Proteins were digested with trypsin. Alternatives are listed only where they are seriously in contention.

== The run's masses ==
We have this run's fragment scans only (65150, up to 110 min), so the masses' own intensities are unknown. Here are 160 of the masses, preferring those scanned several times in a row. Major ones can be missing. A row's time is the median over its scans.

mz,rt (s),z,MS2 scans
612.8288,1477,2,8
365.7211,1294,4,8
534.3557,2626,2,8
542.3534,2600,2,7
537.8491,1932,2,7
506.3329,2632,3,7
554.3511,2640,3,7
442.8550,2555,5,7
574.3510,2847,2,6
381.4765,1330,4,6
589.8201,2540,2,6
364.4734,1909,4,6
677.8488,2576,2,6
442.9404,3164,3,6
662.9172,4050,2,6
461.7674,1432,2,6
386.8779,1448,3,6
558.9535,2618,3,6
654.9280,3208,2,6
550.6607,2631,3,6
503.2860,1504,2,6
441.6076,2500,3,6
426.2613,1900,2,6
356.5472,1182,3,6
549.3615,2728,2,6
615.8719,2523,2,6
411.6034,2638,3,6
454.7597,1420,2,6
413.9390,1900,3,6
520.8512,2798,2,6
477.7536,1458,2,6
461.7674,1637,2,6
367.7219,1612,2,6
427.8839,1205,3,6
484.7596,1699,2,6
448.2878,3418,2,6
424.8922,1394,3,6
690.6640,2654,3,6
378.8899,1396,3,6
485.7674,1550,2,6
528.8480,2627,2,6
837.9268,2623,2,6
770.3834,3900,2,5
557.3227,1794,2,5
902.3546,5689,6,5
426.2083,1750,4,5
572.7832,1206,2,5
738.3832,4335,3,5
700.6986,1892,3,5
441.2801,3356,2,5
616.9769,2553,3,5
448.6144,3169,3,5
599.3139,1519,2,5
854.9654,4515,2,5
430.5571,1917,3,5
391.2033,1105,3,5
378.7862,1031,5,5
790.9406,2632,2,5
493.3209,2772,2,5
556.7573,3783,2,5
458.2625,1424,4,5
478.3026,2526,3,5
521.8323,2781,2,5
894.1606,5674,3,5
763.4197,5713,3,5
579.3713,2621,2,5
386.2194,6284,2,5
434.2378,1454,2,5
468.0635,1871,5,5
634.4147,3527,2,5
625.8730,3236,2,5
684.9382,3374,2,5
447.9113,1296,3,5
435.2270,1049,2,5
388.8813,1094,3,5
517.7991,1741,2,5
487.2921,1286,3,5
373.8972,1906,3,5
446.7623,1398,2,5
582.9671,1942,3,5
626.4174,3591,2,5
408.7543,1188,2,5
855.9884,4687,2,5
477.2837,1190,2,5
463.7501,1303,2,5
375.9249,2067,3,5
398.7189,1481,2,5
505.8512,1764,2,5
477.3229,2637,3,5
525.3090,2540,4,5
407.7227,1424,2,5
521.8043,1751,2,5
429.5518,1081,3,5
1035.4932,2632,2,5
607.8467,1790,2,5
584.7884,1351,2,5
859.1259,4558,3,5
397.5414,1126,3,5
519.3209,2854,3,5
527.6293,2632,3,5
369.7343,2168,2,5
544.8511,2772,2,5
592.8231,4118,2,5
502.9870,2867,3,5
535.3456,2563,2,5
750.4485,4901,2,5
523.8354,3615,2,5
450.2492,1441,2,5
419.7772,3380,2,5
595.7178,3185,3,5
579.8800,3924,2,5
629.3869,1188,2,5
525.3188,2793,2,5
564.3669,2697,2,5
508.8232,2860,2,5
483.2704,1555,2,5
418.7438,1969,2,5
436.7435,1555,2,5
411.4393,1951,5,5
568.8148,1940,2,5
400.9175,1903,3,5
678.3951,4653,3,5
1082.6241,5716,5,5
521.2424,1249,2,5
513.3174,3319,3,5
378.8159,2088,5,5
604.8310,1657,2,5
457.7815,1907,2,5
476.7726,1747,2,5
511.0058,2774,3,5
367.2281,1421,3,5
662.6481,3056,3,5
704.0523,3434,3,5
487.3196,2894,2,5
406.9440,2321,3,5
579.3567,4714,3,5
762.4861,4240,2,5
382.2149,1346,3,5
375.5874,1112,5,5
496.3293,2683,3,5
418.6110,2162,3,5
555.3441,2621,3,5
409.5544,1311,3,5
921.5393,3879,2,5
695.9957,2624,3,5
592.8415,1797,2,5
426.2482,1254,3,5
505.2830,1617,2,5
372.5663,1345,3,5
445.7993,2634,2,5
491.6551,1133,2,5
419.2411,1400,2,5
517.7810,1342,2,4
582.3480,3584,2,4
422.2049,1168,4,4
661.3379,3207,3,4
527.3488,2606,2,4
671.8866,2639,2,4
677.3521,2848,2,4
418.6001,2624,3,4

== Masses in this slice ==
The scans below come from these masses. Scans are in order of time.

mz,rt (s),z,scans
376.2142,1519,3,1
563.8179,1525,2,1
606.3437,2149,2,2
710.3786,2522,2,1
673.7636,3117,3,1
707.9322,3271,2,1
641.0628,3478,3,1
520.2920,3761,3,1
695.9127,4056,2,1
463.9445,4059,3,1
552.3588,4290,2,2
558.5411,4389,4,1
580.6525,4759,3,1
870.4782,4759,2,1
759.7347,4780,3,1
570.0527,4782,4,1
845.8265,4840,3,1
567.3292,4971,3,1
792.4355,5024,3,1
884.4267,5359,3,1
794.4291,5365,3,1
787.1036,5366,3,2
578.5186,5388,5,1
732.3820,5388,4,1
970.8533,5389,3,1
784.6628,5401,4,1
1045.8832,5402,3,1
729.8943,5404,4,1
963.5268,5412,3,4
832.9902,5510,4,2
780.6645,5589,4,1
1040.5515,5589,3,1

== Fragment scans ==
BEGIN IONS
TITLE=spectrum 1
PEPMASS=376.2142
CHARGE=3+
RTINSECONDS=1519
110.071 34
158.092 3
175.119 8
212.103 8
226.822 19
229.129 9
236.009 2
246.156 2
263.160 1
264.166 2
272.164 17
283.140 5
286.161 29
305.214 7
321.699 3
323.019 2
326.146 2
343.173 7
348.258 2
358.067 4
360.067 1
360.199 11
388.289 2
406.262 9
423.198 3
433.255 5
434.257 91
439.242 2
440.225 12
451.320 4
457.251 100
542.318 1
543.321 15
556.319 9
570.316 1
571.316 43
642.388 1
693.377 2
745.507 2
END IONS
Annotation:
ion	m/z
y1 +R	175.12
y2 +A	246.16
y3 +N	360.20
y4 +P	457.25
y4++	229.13
y5 +V	556.32
y6 +H	693.38
b1 +[TMTpro]-E	434.26
b2 +H	571.32
b2++	286.16
y1-NH3	158.09
y3-NH3	343.17
y4-H2O	439.24
y4-NH3	440.23
a1	406.26
a2	543.32
a3	642.39
internal PN	212.10
internal PNA	283.14
H immonium	110.07
whole tag	305.21
First choice: [TMTpro]-EHVPNAR
Estimated confidence: 0.99

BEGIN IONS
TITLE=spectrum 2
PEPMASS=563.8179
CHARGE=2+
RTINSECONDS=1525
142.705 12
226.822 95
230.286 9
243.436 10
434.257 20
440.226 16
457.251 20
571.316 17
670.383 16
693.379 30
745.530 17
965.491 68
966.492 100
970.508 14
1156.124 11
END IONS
The same neutral mass as scan 1, at another charge and at about the same time. Shared peaks include scan 1's b1, b2, y4 and y6.
Annotation:
ion	m/z
y4	457.25
y6 +HV	693.38
b1 +[TMTpro]-E	434.26
b2 +H	571.32
b3 +V	670.38
y4-NH3	440.23
First choice: [TMTpro]-EHVPNAR
Estimated confidence: 0.90

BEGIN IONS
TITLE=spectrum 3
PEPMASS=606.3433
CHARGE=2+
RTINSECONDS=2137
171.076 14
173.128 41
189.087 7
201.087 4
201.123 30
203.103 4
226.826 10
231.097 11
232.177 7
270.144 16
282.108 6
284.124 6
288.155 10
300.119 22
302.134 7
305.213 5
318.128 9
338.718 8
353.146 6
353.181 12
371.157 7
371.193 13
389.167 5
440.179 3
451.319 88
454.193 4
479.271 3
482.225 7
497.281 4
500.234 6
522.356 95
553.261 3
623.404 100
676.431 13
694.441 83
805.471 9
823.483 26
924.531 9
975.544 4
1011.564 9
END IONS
Annotation:
ion	m/z
y1 +K[TMTpro]	451.32
y2 +A	522.36
y3 +T	623.40
y4 +A	694.44
y5 +E	823.48
y6 +T	924.53
y7 +S	1011.56
b2 +SL	201.12
b3 +S	288.16
y4-H2O	676.43
y4-H2O++	338.72
y5-H2O	805.47
y7-H2O++	497.28
b3-H2O	270.14
b4-H2O	371.19
b5-H2O	500.23
a2	173.13
internal ST-H2O	171.08
internal ST	189.09
internal EA	201.09
internal TE-CO	203.10
internal TE	231.10
internal TEA-H2O	284.12
internal STE-H2O	300.12
internal TEA	302.13
internal STE	318.13
internal STEA	389.17
whole tag	305.21
First choice: SLSTEATAK[TMTpro]
Estimated confidence: 0.99

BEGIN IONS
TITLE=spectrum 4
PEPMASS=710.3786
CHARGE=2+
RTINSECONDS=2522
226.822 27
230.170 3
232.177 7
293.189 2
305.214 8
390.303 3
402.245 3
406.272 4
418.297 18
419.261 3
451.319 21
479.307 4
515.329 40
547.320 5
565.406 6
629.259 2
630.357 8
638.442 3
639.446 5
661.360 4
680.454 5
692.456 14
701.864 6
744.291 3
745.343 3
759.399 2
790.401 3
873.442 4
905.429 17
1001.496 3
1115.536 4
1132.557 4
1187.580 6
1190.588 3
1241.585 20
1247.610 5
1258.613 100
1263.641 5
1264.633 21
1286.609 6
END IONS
Annotation:
ion	m/z
y3 +NLR	402.25
y4 +L	515.33
y5 +D	630.36
y6 +E	759.40
y7 +N	873.44
y8 +Q	1001.50
b1 +[TMTpro]-N	419.26
b2 +Q	547.32
b3 +N	661.36
b4 +E	790.40
b5 +D	905.43
b7 +LN	1132.56
b7-NH3	1115.54
prec-NH3++	701.86
whole tag	305.21
First choice: [TMTpro]-NQNEDLNLR
Estimated confidence: 0.99

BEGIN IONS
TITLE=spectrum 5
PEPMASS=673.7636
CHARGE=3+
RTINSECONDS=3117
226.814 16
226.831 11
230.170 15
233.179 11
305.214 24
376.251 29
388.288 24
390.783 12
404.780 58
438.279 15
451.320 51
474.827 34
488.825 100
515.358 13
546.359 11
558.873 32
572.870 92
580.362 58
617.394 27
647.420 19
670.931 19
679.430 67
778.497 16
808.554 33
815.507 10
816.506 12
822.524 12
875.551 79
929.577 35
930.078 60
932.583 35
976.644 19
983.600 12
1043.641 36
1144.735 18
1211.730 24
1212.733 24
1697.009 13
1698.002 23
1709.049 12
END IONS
Annotation:
ion	m/z
y1 +K[TMTpro]	451.32
y2 +E	580.36
y3 +V	679.43
y4 +V	778.50
y5 +P	875.55
y5++	438.28
y7 +PA	1043.64
y9 +PA	1211.73
y10++ +K[TMTpro]	822.52
b1 +[TMTpro]-A	376.25
b2 +K[TMTpro]	808.55
b2++	404.78
b4 +PA	976.64
b4++	488.83
b6 +PA	1144.74
b6++	572.87
b8++ +PV	670.93
whole tag	305.21
y9 M+1	1212.73
First choice: [TMTpro]-AK[TMTpro]PAPAPVVEK[TMTpro]
Estimated confidence: 0.99

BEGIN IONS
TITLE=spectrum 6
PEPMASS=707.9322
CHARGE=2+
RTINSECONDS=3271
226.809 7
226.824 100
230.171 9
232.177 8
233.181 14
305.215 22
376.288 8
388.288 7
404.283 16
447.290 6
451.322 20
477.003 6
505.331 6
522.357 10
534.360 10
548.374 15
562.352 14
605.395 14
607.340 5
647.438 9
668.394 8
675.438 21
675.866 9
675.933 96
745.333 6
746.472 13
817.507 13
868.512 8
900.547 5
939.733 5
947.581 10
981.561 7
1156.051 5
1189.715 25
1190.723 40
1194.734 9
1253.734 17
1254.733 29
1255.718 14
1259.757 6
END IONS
Annotation:
ion	m/z
y1 +K[TMTpro]	451.32
b1 +[TMTpro]-V	404.28
b3 +SA	562.35
b4 +I	675.44
b5 +A	746.47
b6 +A	817.51
y3-CH4SO	605.40
y7-CH4SO	947.58
b7-CH4SO	900.55
a1	376.29
a3	534.36
a4	647.44
prec-CH4SO++	675.93
whole tag	305.22
First choice: [TMTpro]-VSAIAAM[Oxidation]K[TMTpro]
Estimated confidence: 0.99

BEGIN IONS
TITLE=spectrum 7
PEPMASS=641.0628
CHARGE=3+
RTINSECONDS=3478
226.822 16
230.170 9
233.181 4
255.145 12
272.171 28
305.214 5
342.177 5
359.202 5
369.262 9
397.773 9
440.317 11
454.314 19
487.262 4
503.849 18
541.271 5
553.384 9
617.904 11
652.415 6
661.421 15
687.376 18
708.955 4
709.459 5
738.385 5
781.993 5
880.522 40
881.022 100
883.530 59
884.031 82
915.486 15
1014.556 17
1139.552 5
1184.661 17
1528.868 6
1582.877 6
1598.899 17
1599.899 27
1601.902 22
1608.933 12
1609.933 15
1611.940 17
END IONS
Annotation:
ion	m/z
y2 +PR	272.17
y3 +S	359.20
y4 +Q	487.26
y6 +SI	687.38
y8 +VE	915.49
y9 +V	1014.56
y11 +GI	1184.66
b1++ +[TMTpro]-K[TMTpro]	369.26
b2++ +G	397.77
b3++ +I	454.31
b4++ +V	503.85
b5++ +V	553.38
b6++ +E	617.90
b7++ +S	661.42
b9++ +IQ	781.99
y2-NH3	255.15
y3-NH3	342.18
b7-H2O++	652.42
b8-H2O++	708.96
whole tag	305.21
b8-H2O++ M+1	709.46
First choice: [TMTpro]-K[TMTpro]GIVVESIQSPR
Estimated confidence: 0.99

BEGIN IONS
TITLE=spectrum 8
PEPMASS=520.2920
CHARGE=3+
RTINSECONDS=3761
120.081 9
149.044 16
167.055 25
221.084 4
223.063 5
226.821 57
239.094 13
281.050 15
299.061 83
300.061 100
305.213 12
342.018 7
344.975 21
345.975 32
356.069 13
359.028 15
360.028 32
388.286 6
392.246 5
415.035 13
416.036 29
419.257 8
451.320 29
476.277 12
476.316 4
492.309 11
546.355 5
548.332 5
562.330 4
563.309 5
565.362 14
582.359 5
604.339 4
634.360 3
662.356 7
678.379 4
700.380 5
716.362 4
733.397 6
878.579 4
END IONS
Annotation:
ion	m/z
y1 +K[TMTpro]	451.32
y2 +N	565.36
b1 +[TMTpro]-N	419.26
b2 +G	476.28
b3 +W	662.36
b4 +A	733.40
y2-NH3	548.33
b4-NH3	716.36
a3	634.36
F immonium	120.08
whole tag	305.21
First choice: [TMTpro]-NGWANFNK[TMTpro]
Estimated confidence: 0.90

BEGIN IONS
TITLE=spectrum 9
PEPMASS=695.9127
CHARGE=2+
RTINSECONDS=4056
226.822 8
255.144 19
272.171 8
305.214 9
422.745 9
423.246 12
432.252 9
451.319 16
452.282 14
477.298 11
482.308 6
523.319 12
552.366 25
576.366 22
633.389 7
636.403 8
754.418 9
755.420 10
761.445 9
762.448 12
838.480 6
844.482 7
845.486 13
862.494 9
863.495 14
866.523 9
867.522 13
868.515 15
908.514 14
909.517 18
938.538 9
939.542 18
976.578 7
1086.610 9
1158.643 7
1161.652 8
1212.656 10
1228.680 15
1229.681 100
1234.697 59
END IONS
Annotation:
ion	m/z
y2 +PR	272.17
y4 +PI	482.31
y8	754.42
y10 +AI	938.54
b1 +[TMTpro]-F	452.28
b2 +A	523.32
b3 +I	636.40
b7	908.51
y2-NH3	255.14
b5-H2O	762.45
whole tag	305.21
y8 M+1	755.42
b7 M+1	909.52
y10 M+1	939.54
First choice: [TMTpro]-FAISGGAPIPR via the M+1 peak
Estimated confidence: 0.99

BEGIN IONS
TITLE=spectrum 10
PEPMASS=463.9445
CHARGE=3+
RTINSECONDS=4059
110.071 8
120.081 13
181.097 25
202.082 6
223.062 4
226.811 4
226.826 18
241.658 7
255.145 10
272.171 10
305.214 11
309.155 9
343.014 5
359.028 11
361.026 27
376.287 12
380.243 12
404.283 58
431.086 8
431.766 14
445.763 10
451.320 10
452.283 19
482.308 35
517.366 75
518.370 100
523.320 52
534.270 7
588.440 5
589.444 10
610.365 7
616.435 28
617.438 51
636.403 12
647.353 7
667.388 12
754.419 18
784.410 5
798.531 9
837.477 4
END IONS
Annotation:
ion	m/z
y2 +PR	272.17
y4 +PI	482.31
y4++	241.66
y6 +GA	610.37
y7 +G	667.39
y8 +S	754.42
b1 +[TMTpro]-F	452.28
b2 +A	523.32
b3 +I	636.40
b6 +SGG	837.48
y2-NH3	255.15
internal SGG	202.08
F immonium	120.08
whole tag	305.21
First choice: [TMTpro]-FAISGGAPIPR
Estimated confidence: 0.99

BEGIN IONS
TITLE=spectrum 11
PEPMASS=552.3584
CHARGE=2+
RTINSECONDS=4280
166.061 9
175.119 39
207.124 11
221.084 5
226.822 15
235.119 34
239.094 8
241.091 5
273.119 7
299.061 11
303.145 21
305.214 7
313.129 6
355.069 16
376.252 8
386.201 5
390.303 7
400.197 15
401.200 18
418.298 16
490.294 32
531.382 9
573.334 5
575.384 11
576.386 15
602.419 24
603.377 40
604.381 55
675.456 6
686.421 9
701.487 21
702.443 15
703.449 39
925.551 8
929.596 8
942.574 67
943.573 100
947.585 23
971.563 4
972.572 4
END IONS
Annotation:
ion	m/z
y1 +R	175.12
y5	573.33
y6 +I	686.42
b1 +[TMTpro]-I	418.30
b2 +I	531.38
b3 +A	602.42
b4 +V	701.49
b6 +ID	929.60
y2-NH3	273.12
y3-NH3	386.20
a1	390.30
whole tag	305.21
First choice: [TMTpro]-IIAVIDR
Estimated confidence: 0.95

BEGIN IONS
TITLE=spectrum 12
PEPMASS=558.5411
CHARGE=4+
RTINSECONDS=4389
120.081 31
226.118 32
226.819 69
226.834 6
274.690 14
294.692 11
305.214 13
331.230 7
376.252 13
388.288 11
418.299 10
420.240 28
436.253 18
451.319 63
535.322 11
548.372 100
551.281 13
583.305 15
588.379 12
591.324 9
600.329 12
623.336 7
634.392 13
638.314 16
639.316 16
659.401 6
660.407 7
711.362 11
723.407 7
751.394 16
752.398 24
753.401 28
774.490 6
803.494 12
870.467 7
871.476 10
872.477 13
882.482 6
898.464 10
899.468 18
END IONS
Annotation:
ion	m/z
y1 +K[TMTpro]	451.32
y2 +H	588.38
y2++	294.69
y4 +YM	882.48
y7++ +SLY	623.34
b1 +[TMTpro]-D	420.24
b2 +Y	583.31
b3 +Q	711.36
F immonium	120.08
whole tag	305.21
First choice: [TMTpro]-DYQQFSLYYMHK[TMTpro]
Estimated confidence: 0.99

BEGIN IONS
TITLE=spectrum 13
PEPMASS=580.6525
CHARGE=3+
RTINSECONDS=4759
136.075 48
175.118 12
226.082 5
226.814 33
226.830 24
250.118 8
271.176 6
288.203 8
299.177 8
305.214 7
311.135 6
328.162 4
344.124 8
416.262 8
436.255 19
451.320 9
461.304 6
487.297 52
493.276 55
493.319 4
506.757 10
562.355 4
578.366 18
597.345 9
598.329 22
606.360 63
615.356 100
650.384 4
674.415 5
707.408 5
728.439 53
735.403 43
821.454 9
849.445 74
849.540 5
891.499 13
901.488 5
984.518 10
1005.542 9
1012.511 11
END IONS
Annotation:
ion	m/z
y1 +R	175.12
y2 +I	288.20
y3 +Q	416.26
y4 +A	487.30
y5 +Q	615.36
y6 +L	728.44
y7 +Y	891.50
y8 +N	1005.54
b1 +[TMTpro]-M	436.26
b2 +G	493.28
b3 +L	606.36
b4 +Q[Deamidated]	735.40
b5 +N	849.45
b6 +Y	1012.51
y2-NH3	271.18
y5-NH3	598.33
a3	578.37
a4	707.41
a5	821.45
a6	984.52
internal QAQ	328.16
Y immonium	136.08
whole tag	305.21
First choice: [TMTpro]-MGLQ[Deamidated]NYLQAQIR
Estimated confidence: 0.98

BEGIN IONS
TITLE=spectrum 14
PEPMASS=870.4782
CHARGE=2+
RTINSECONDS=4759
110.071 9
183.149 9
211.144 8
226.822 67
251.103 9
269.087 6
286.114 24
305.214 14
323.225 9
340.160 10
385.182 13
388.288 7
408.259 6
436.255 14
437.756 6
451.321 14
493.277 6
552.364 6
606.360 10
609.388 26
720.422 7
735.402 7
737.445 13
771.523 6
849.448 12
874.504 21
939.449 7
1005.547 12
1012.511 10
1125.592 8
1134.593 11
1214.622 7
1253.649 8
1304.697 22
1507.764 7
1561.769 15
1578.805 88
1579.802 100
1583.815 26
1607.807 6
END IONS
The same neutral mass as scan 13, at another charge and at about the same time. Shared peaks include scan 13's b1, b2, b3, b4, b5, b6 and y8.
Annotation:
ion	m/z
y8	1005.55
y9 +Q[Deamidated]	1134.59
y11 +GL	1304.70
b1 +[TMTpro]-M	436.26
b2 +G	493.28
b3 +L	606.36
b4 +Q[Deamidated]	735.40
b5 +N	849.45
b6 +Y	1012.51
b7 +L	1125.59
b8 +Q	1253.65
a1	408.26
whole tag	305.21
First choice: [TMTpro]-MGLQ[Deamidated]NYLQAQIR
Estimated confidence: 0.99

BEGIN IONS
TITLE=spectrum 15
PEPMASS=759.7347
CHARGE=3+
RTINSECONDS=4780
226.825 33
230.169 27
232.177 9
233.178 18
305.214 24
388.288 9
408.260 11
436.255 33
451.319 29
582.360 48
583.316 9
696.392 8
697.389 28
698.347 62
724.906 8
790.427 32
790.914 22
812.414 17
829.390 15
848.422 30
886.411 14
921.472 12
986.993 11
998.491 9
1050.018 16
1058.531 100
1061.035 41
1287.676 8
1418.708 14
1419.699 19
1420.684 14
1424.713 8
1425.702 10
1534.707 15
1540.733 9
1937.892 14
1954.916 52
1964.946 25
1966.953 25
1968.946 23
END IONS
Annotation:
ion	m/z
y1 +K[TMTpro]	451.32
y2 +M	582.36
y3 +D	697.39
y4 +D	812.41
y6++ +FK[TMTpro]	696.39
y7++ +G	724.91
y8++ +M	790.43
y10++ +FD	921.47
b1 +[TMTpro]-M	436.26
b3 +FD	698.35
b4 +M	829.39
b5 +G	886.41
b8++ +FK[TMTpro]D	790.91
b9++ +D	848.42
a1	408.26
whole tag	305.21
First choice: [TMTpro]-MFDMGFK[TMTpro]DDMK[TMTpro]
Estimated confidence: 0.99

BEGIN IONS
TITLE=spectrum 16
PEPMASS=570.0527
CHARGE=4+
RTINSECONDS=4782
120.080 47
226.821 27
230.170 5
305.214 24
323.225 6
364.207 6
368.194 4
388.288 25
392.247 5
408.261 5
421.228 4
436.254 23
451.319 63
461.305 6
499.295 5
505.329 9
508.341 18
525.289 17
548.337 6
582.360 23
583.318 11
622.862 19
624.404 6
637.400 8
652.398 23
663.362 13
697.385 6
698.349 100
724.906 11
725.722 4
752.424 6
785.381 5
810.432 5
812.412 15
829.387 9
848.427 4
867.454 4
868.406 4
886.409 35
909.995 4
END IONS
Same neutral mass as scan 15, at another charge and at about the same time. Recurring here: that scan's b4, b5, b9++, y1, y2, y3, y4 and y7++.
Annotation:
ion	m/z
y1 +K[TMTpro]	451.32
y2 +M	582.36
y3 +D	697.39
y4 +D	812.41
y5++ +K[TMTpro]	622.86
y7++ +GF	724.91
b1 +[TMTpro]-M	436.25
b2 +F	583.32
b3 +D	698.35
b4 +M	829.39
b5 +G	886.41
b9++	848.43
b5-H2O	868.41
a1	408.26
internal K[TMTpro]D	548.34
internal GFK[TMTpro]	637.40
internal K[TMTpro]DD	663.36
internal GFK[TMTpro]D	752.42
internal FK[TMTpro]DD	810.43
F immonium	120.08
whole tag	305.21
First choice: [TMTpro]-MFDMGFK[TMTpro]DDMK[TMTpro]
Estimated confidence: 0.99

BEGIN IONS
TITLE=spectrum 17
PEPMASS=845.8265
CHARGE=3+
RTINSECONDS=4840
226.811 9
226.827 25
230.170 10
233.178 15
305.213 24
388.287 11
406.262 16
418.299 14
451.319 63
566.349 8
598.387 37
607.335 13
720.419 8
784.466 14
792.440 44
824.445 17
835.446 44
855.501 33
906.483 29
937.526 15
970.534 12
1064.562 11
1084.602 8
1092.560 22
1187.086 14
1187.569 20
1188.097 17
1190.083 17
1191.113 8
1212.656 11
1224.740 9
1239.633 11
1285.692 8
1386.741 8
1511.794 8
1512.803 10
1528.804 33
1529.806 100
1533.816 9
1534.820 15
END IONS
Annotation:
ion	m/z
y1 +K[TMTpro]	451.32
y2 +D	566.35
y4 +PE	792.44
y5 +K[TMTpro]	1224.74
b1 +[TMTpro]-L	418.30
b4 +YNE	824.45
b5 +I	937.53
b6 +F	1084.60
b7 +Q	1212.66
whole tag	305.21
First choice: [TMTpro]-LYNEIFQVK[TMTpro]PEDK[TMTpro]
Estimated confidence: 0.99

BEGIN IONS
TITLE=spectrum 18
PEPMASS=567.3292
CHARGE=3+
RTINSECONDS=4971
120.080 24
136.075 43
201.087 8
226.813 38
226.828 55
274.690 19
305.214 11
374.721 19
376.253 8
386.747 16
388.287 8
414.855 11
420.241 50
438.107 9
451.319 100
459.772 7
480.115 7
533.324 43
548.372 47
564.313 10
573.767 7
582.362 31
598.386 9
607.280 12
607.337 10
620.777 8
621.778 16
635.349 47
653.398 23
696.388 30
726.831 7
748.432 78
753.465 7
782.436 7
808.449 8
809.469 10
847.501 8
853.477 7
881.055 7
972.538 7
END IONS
Annotation:
ion	m/z
y1 +K[TMTpro]	451.32
y2 +M	582.36
y3 +A	653.40
y4 +E	782.44
y5 +A	853.48
y7++ +LV	533.32
b1 +[TMTpro]-A	376.25
b3 +MG	564.31
b4 +A	635.35
b5 +L	748.43
b6 +V	847.50
internal AE	201.09
whole tag	305.21
First choice: [TMTpro]-AMGALVAEAMK[TMTpro]
Estimated confidence: 0.99

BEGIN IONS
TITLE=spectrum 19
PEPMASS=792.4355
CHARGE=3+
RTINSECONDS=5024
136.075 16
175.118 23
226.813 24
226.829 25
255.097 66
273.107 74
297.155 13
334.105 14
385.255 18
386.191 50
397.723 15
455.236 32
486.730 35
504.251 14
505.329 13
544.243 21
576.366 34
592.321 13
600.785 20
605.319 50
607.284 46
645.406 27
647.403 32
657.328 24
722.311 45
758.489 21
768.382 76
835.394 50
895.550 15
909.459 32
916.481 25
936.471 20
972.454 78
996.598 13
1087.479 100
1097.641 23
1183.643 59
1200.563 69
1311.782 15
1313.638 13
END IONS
Annotation:
ion	m/z
y1 +R	175.12
y5	504.25
y9	916.48
y12 +PGI	1183.64
y12++	592.32
b2 +[TMTpro]-TV	505.33
b3 +A	576.37
b4 +A	647.40
b6 +M[Oxidation]D	909.46
First choice: [TMTpro]-TVAAM[Oxidation]DVLAPGIGEIIGGSQR
Estimated confidence: 0.90
Likely interfering peptide: [TMTpro]-GQDYPAQTLTTHLFIPLR (3+), giving y3 385.26, b3 605.32, y5 645.41, y6 758.49, b4 768.38, y7 895.55, b6 936.47, y8 996.60, y9 1097.64, y11 1311.78

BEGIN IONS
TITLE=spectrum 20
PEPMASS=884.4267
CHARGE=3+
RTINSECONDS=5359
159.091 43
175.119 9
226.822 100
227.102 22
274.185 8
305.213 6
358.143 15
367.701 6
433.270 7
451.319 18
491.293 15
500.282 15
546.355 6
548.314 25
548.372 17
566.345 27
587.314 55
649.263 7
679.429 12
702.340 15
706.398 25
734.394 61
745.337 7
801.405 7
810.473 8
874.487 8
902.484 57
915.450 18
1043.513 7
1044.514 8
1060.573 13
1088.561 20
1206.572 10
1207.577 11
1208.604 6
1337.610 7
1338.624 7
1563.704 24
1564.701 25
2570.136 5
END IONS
Annotation:
ion	m/z
y1 +R	175.12
y2 +V	274.19
y4 +PE	500.28
y5 +S	587.31
y6 +D	702.34
y7 +V	801.41
y8 +N	915.45
y9 +Q	1043.51
y10 +Y	1206.57
y11 +M	1337.61
y13 +PE	1563.70
b1 +[TMTpro]-W	491.29
b2 +G	548.31
b3 +W	734.39
b5 +PA	902.48
b6 +W	1088.56
a3	706.40
a5	874.49
a6	1060.57
internal PE	227.10
internal PEM	358.14
internal PEMYQ	649.26
W immonium	159.09
whole tag	305.21
y9 M+1	1044.51
y10 M+1	1207.58
y11 M+1	1338.62
y13 M+1	1564.70
First choice: [TMTpro]-WGWPAWPEMYQNVDSPEVR
Estimated confidence: 0.99

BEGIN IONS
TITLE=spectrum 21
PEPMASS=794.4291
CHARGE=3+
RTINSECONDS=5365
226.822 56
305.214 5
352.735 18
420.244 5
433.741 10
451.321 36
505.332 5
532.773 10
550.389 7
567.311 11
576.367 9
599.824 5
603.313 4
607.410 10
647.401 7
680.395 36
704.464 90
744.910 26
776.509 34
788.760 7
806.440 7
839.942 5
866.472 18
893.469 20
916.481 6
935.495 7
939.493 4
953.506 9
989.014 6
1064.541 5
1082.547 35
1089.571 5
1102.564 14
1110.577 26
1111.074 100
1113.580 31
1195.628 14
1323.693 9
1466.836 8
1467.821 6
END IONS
Annotation:
ion	m/z
y12++	603.31
y15++ +VLA	744.91
b2 +[TMTpro]-TV	505.33
b3 +A	576.37
b4 +A	647.40
b6 +MD	893.47
prec-NH3+++	788.76
whole tag	305.21
First choice: [TMTpro]-TVAAMDVLAPGIGEIIGGSQR plus a sodium ion in place of a proton (+21.982 Da), site not determined
Estimated confidence: 0.30
Not ruled out: anything else - 0.70

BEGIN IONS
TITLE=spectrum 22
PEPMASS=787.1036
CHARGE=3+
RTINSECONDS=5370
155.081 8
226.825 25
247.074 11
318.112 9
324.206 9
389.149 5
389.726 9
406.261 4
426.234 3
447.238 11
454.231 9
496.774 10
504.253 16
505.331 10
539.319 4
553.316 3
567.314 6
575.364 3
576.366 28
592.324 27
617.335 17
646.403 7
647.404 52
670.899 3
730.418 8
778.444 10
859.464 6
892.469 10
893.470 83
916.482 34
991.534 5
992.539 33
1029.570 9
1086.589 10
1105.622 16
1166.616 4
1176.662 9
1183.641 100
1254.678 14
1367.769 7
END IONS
Relative to scan 19, this peptide measures about 16.00 Da lighter. Shared peaks include that scan's b2, b3, b4, y5, y9, y12 and y12++. Moved by the same mass: that scan's b6 to 893.47.
Annotation:
ion	m/z
y5	504.25
y6 +I	617.34
y7 +I	730.42
y8 +E	859.46
y9 +G	916.48
y10 +I	1029.57
y11 +G	1086.59
y12 +P	1183.64
y12++	592.32
y13 +A	1254.68
y14 +L	1367.77
y18++	892.47
b1 +[TMTpro]-T	406.26
b2 +V	505.33
b3 +A	576.37
b4 +A	647.40
b5 +M	778.44
b6 +D	893.47
b7 +V	992.54
b8 +L	1105.62
b9 +A	1176.66
y12-NH3	1166.62
internal PG	155.08
internal MD	247.07
internal AMD	318.11
internal AAMD	389.15
internal PGIGE	454.23
internal PGIGEI	567.31
First choice: [TMTpro]-TVAAMDVLAPGIGEIIGGSQR
Estimated confidence: 0.99

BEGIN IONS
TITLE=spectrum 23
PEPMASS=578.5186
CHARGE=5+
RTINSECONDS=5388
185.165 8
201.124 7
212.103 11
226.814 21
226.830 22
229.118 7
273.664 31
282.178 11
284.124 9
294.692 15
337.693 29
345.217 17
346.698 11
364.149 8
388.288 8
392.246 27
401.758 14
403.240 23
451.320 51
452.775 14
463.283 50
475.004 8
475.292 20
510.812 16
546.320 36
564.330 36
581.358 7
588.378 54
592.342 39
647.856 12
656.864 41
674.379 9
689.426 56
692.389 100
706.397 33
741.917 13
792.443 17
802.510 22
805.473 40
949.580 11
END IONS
Annotation:
ion	m/z
y1 +K[TMTpro]	451.32
y2 +H	588.38
y2++	294.69
y3 +T	689.43
y3++	345.22
y4 +L	802.51
y4++	401.76
y5 +F	949.58
y5++	475.29
y6++ +A	510.81
y7++ +Y	592.34
y8++ +E	656.86
y9++ +V	706.40
y10++ +A	741.92
y11++ +T	792.44
b1 +[TMTpro]-S	392.25
b2 +A	463.28
b3 +T	564.33
b4 +Q	692.39
b5 +L	805.47
y8-H2O++	647.86
b3-H2O	546.32
b4-H2O	674.38
internal VE-CO	201.12
internal VE	229.12
internal EYA	364.15
First choice: [TMTpro]-SATQLVDSAQTAVEYAFLTHK[TMTpro]
Estimated confidence: 0.99

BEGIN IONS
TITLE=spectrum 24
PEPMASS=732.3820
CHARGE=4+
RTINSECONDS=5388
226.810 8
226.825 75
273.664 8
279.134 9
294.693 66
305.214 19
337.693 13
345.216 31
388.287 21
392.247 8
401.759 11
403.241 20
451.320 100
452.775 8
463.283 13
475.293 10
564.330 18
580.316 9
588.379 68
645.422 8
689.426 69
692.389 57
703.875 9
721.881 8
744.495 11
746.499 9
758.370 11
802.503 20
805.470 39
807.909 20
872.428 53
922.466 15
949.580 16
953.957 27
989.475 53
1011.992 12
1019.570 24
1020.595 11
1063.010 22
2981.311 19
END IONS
Against scan 23, this peptide measures about 37.94 Da heavier. The peaks in common include that scan's y2, y2++, y3, y3++, y4, y4++, y5 and y5++.
Annotation:
ion	m/z
y1 +K[TMTpro]	451.32
y2 +H	588.38
y2++	294.69
y3 +T	689.43
y3++	345.22
y4 +L	802.50
y4++	401.76
y5 +F	949.58
y5++	475.29
y15++	1011.99
b1 +[TMTpro]-S	392.25
b2 +A	463.28
b3 +T	564.33
b4 +Q	692.39
b5 +L	805.47
b7 +VD	1019.57
whole tag	305.21
First choice: [TMTpro]-SATQLVDSAQTAVEYAFLTHK[TMTpro] with a calcium ion in place of two protons (+37.947 Da); the site is not settled
Estimated confidence: 0.90

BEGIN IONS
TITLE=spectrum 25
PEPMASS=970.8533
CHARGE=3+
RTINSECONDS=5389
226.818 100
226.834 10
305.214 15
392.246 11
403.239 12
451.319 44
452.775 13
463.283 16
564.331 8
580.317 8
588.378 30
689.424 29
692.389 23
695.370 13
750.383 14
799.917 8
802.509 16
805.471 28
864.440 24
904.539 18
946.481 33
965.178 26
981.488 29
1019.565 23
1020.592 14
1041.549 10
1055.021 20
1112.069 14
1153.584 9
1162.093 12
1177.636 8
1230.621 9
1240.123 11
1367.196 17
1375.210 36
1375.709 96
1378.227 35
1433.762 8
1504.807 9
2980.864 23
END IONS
Against scan 23, the neutral mass is about 21.98 Da heavier. Shared peaks include that scan's b2, b3, b4, b5, y1, y2, y3 and y4.
Annotation:
ion	m/z
y1 +K[TMTpro]	451.32
y2 +H	588.38
y3 +T	689.42
y4 +L	802.51
y9	1433.76
y10 +A	1504.81
b1 +[TMTpro]-S	392.25
b2 +A	463.28
b3 +T	564.33
b4 +Q	692.39
b5 +L	805.47
b6 +V	904.54
b7 +D	1019.57
b9 +SA	1177.64
b20++	1230.62
prec-NH3+++	965.18
whole tag	305.21
First choice: [TMTpro]-SATQLVDSAQTAVEYAFLTHK[TMTpro] with a sodium ion in place of a proton (+21.982 Da); the site is not settled
Estimated confidence: 0.90

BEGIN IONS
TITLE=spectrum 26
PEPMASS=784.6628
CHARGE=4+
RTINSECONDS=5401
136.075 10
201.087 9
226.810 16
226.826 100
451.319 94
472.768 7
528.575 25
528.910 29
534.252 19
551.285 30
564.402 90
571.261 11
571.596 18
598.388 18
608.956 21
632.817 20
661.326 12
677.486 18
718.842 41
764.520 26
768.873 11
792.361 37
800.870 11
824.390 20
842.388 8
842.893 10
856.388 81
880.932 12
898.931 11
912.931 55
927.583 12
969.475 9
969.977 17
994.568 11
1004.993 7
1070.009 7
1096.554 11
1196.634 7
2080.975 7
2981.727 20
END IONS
Annotation:
ion	m/z
y1 +K[TMTpro]	451.32
y2 +L	564.40
y3 +L	677.49
y4 +S	764.52
y5 +Y	927.58
b7++	551.29
b8++ +Y	632.82
b9++ +G	661.33
b10++ +D	718.84
b11++ +M[Oxidation]	792.36
b12++ +Q	856.39
b13++ +L	912.93
b14++ +I	969.48
b15++ +A	1004.99
internal AE	201.09
Y immonium	136.08
b14++ M+1	969.98
First choice: [TMTpro]-M[Oxidation]VHNGIEYGDM[Oxidation]QLIAEAYSLLK[TMTpro]
Estimated confidence: 0.99

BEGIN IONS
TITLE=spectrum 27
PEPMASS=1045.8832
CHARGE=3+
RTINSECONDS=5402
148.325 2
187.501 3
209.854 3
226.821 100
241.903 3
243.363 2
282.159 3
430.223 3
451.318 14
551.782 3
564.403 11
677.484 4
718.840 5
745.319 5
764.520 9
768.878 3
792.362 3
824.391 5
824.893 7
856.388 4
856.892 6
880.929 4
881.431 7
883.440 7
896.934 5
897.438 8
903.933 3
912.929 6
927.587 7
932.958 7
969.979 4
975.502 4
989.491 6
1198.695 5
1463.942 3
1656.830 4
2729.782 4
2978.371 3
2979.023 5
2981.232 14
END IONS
The same neutral mass as scan 26, in a different charge state and at about the same time. Recurring here: scan 26's b11++, b12++, b13++, y1, y2, y3, y4 and y5.
Annotation:
ion	m/z
y1 +K[TMTpro]	451.32
y2 +L	564.40
y3 +L	677.48
y4 +S	764.52
y5 +Y	927.59
y8 +AEA	1198.70
b5++	430.22
b10++	718.84
b11++ +M[Oxidation]	792.36
b12++ +Q	856.39
b13++ +L	912.93
b13-H2O++	903.93
b12++ M+1	856.89
First choice: [TMTpro]-M[Oxidation]VHNGIEYGDM[Oxidation]QLIAEAYSLLK[TMTpro]
Estimated confidence: 0.99

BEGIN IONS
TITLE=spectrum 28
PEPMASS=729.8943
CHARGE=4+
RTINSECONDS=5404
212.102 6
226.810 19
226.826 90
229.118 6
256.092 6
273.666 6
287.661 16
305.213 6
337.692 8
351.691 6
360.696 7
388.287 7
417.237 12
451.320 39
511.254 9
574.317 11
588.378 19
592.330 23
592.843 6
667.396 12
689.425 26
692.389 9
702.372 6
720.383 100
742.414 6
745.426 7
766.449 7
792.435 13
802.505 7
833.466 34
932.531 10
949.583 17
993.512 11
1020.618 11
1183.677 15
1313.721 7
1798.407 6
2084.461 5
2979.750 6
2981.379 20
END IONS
Against scan 23, the neutral mass is about 27.99 Da heavier. Recurring here: that scan's y1, y2, y3, y4, y5 and y11++. Shifted by that mass: scan 23's b3 to 592.33, b4 to 720.38, b5 to 833.47.
Annotation:
ion	m/z
y1 +K[TMTpro]	451.32
y2 +H	588.38
y3 +T	689.43
y4 +L	802.51
y5 +F	949.58
y6 +A	1020.62
y7 +Y	1183.68
y11++	792.44
b3 +[TMTpro]-S[Formyl]AT	592.33
b4 +Q	720.38
b5 +L	833.47
b6 +V	932.53
b3-H2O	574.32
b4-H2O	702.37
a4	692.39
internal VE	229.12
whole tag	305.21
First choice: [TMTpro]-S[Formyl]ATQLVDSAQTAVEYAFLTHK[TMTpro]
Estimated confidence: 0.60
Not ruled out: [TMTpro]-SAT[Formyl]QLVDSAQTAVEYAFLTHK[TMTpro] - 0.30

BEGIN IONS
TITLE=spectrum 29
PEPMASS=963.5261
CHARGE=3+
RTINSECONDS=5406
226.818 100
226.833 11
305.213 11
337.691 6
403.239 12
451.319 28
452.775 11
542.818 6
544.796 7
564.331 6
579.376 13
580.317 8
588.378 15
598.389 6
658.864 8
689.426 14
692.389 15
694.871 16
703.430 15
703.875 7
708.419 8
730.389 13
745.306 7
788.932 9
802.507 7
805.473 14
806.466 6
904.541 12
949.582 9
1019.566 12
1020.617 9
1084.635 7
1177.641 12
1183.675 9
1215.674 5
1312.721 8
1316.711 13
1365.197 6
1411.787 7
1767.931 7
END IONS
The same neutral mass as scan 23, in a different charge state and at about the same time. Shared peaks include scan 23's b3, b4, b5, y1, y2, y3, y4 and y5.
Annotation:
ion	m/z
y1 +K[TMTpro]	451.32
y2 +H	588.38
y3 +T	689.43
y4 +L	802.51
y5 +F	949.58
y6 +A	1020.62
y7 +Y	1183.68
y8 +E	1312.72
y9 +V	1411.79
b3 +[TMTpro]-SAT	564.33
b4 +Q	692.39
b5 +L	805.47
b6 +V	904.54
b7 +D	1019.57
b9 +SA	1177.64
whole tag	305.21
First choice: [TMTpro]-SATQLVDSAQTAVEYAFLTHK[TMTpro]
Estimated confidence: 0.99

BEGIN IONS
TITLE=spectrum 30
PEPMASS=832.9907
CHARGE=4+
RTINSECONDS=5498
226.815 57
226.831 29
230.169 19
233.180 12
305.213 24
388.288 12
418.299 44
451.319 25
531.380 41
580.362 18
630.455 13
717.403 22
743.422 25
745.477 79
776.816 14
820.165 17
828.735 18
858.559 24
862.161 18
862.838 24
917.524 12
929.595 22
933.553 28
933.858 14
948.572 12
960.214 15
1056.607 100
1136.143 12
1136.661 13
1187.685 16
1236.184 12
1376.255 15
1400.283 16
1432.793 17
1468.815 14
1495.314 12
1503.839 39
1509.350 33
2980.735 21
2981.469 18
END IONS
Annotation:
ion	m/z
y1 +K[TMTpro]	451.32
y2 +E	580.36
y3 +Y	743.42
y6++ +K[TMTpro]EE	717.40
y7++ +K[TMTpro]	933.55
y10++ +ELY	1136.14
y12++ +AE	1236.18
y13+++ +L	862.16
b1 +[TMTpro]-L	418.30
b2 +I	531.38
b3 +V	630.46
b4 +D	745.48
b5 +L	858.56
b6 +A	929.60
b8 +EE	1187.69
b11++ +LYK[TMTpro]	948.57
b12+++ +K[TMTpro]	776.82
b14+++ +EE	862.84
b16+++ +YE	960.21
prec-NH3++++	828.74
whole tag	305.21
First choice: [TMTpro]-LIVDLAEELYK[TMTpro]K[TMTpro]EEYEK[TMTpro]
Estimated confidence: 0.99

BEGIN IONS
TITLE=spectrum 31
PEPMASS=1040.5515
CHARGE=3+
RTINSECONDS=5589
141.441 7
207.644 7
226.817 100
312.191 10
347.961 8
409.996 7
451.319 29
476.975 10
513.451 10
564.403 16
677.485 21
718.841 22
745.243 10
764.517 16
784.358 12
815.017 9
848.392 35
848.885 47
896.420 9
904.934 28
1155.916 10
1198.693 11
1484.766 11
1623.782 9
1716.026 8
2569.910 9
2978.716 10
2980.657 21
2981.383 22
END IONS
Against scan 26, the neutral mass is about 15.99 Da lighter. Shared peaks include scan 26's b10++, y1, y2, y3 and y4. Shifted by that mass, divided by the ion's charge: that scan's b11++ to 784.36, b12++ to 848.39, b13++ to 904.93.
Annotation:
ion	m/z
y1 +K[TMTpro]	451.32
y2 +L	564.40
y3 +L	677.49
y4 +S	764.52
y8	1198.69
b10++	718.84
b11++ +M	784.36
b12++ +Q	848.39
b13++ +L	904.93
b13-NH3++	896.42
First choice: [TMTpro]-M[Oxidation]VHNGIEYGDMQLIAEAYSLLK[TMTpro]
Estimated confidence: 0.90

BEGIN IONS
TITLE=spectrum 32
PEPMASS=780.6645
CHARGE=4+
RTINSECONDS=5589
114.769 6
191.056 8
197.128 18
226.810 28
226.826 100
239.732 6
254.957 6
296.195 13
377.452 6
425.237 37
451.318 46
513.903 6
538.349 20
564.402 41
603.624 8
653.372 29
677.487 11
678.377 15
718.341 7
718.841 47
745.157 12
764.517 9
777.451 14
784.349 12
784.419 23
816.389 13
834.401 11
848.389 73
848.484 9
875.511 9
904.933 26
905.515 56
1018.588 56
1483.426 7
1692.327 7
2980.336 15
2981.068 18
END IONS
The same neutral mass as scan 31, at another charge and at about the same time. Recurring here: scan 31's b10++, b12++, b13++, y1, y2, y3 and y4.
Annotation:
ion	m/z
y1 +K[TMTpro]	451.32
y2 +L	564.40
y3 +L	677.49
y4 +S	764.52
b10++	718.84
b12++ +MQ	848.39
b13++ +L	904.93
First choice: [TMTpro]-M[Oxidation]VHNGIEYGDMQLIAEAYSLLK[TMTpro]
Estimated confidence: 0.90
Likely interfering peptide: [TMTpro]-MIEVAGIPVVELMDSK[TMTpro] (3+), giving y2 538.35, y3 653.37, b3 678.38, b4 777.45, y4 784.42, b5 848.48, b7 1018.59

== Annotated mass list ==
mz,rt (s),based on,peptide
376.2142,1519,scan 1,[TMTpro]-EHVPNAR
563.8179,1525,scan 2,[TMTpro]-EHVPNAR
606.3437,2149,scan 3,SLSTEATAK[TMTpro]
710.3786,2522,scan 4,[TMTpro]-NQNEDLNLR
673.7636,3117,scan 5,[TMTpro]-AK[TMTpro]PAPAPVVEK[TMTpro]
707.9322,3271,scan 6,[TMTpro]-VSAIAAM[Oxidation]K[TMTpro]
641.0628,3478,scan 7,[TMTpro]-K[TMTpro]GIVVESIQSPR
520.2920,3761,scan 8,[TMTpro]-NGWANFNK[TMTpro]
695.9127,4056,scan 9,[TMTpro]-FAISGGAPIPR via the M+1 peak
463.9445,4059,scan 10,[TMTpro]-FAISGGAPIPR
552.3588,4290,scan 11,[TMTpro]-IIAVIDR
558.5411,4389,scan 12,[TMTpro]-DYQQFSLYYMHK[TMTpro]
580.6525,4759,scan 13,[TMTpro]-MGLQ[Deamidated]NYLQAQIR
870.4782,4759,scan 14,[TMTpro]-MGLQ[Deamidated]NYLQAQIR
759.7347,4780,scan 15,[TMTpro]-MFDMGFK[TMTpro]DDMK[TMTpro]
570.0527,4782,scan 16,[TMTpro]-MFDMGFK[TMTpro]DDMK[TMTpro]
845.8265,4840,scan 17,[TMTpro]-LYNEIFQVK[TMTpro]PEDK[TMTpro]
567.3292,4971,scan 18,[TMTpro]-AMGALVAEAMK[TMTpro]
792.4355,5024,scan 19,[TMTpro]-TVAAM[Oxidation]DVLAPGIGEIIGGSQR
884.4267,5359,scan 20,[TMTpro]-WGWPAWPEMYQNVDSPEVR
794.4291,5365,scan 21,[TMTpro]-TVAAMDVLAPGIGEIIGGSQR with a sodium ion in place of a proton (+21.982 Da); the site is not settled (only a guess)
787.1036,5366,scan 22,[TMTpro]-TVAAMDVLAPGIGEIIGGSQR
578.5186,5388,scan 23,[TMTpro]-SATQLVDSAQTAVEYAFLTHK[TMTpro]
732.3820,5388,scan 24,"[TMTpro]-SATQLVDSAQTAVEYAFLTHK[TMTpro] and a calcium ion in place of two protons (+37.947 Da), position not fixed by the fragments"
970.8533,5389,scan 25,"[TMTpro]-SATQLVDSAQTAVEYAFLTHK[TMTpro], carrying a sodium ion in place of a proton (+21.982 Da) at an undetermined site"
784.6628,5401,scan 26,[TMTpro]-M[Oxidation]VHNGIEYGDM[Oxidation]QLIAEAYSLLK[TMTpro]
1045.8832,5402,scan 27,[TMTpro]-M[Oxidation]VHNGIEYGDM[Oxidation]QLIAEAYSLLK[TMTpro]
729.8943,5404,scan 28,[TMTpro]-S[Formyl]ATQLVDSAQTAVEYAFLTHK[TMTpro] (site uncertain)
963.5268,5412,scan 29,[TMTpro]-SATQLVDSAQTAVEYAFLTHK[TMTpro]
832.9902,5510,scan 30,[TMTpro]-LIVDLAEELYK[TMTpro]K[TMTpro]EEYEK[TMTpro]
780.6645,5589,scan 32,[TMTpro]-M[Oxidation]VHNGIEYGDMQLIAEAYSLLK[TMTpro]
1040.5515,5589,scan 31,[TMTpro]-M[Oxidation]VHNGIEYGDMQLIAEAYSLLK[TMTpro]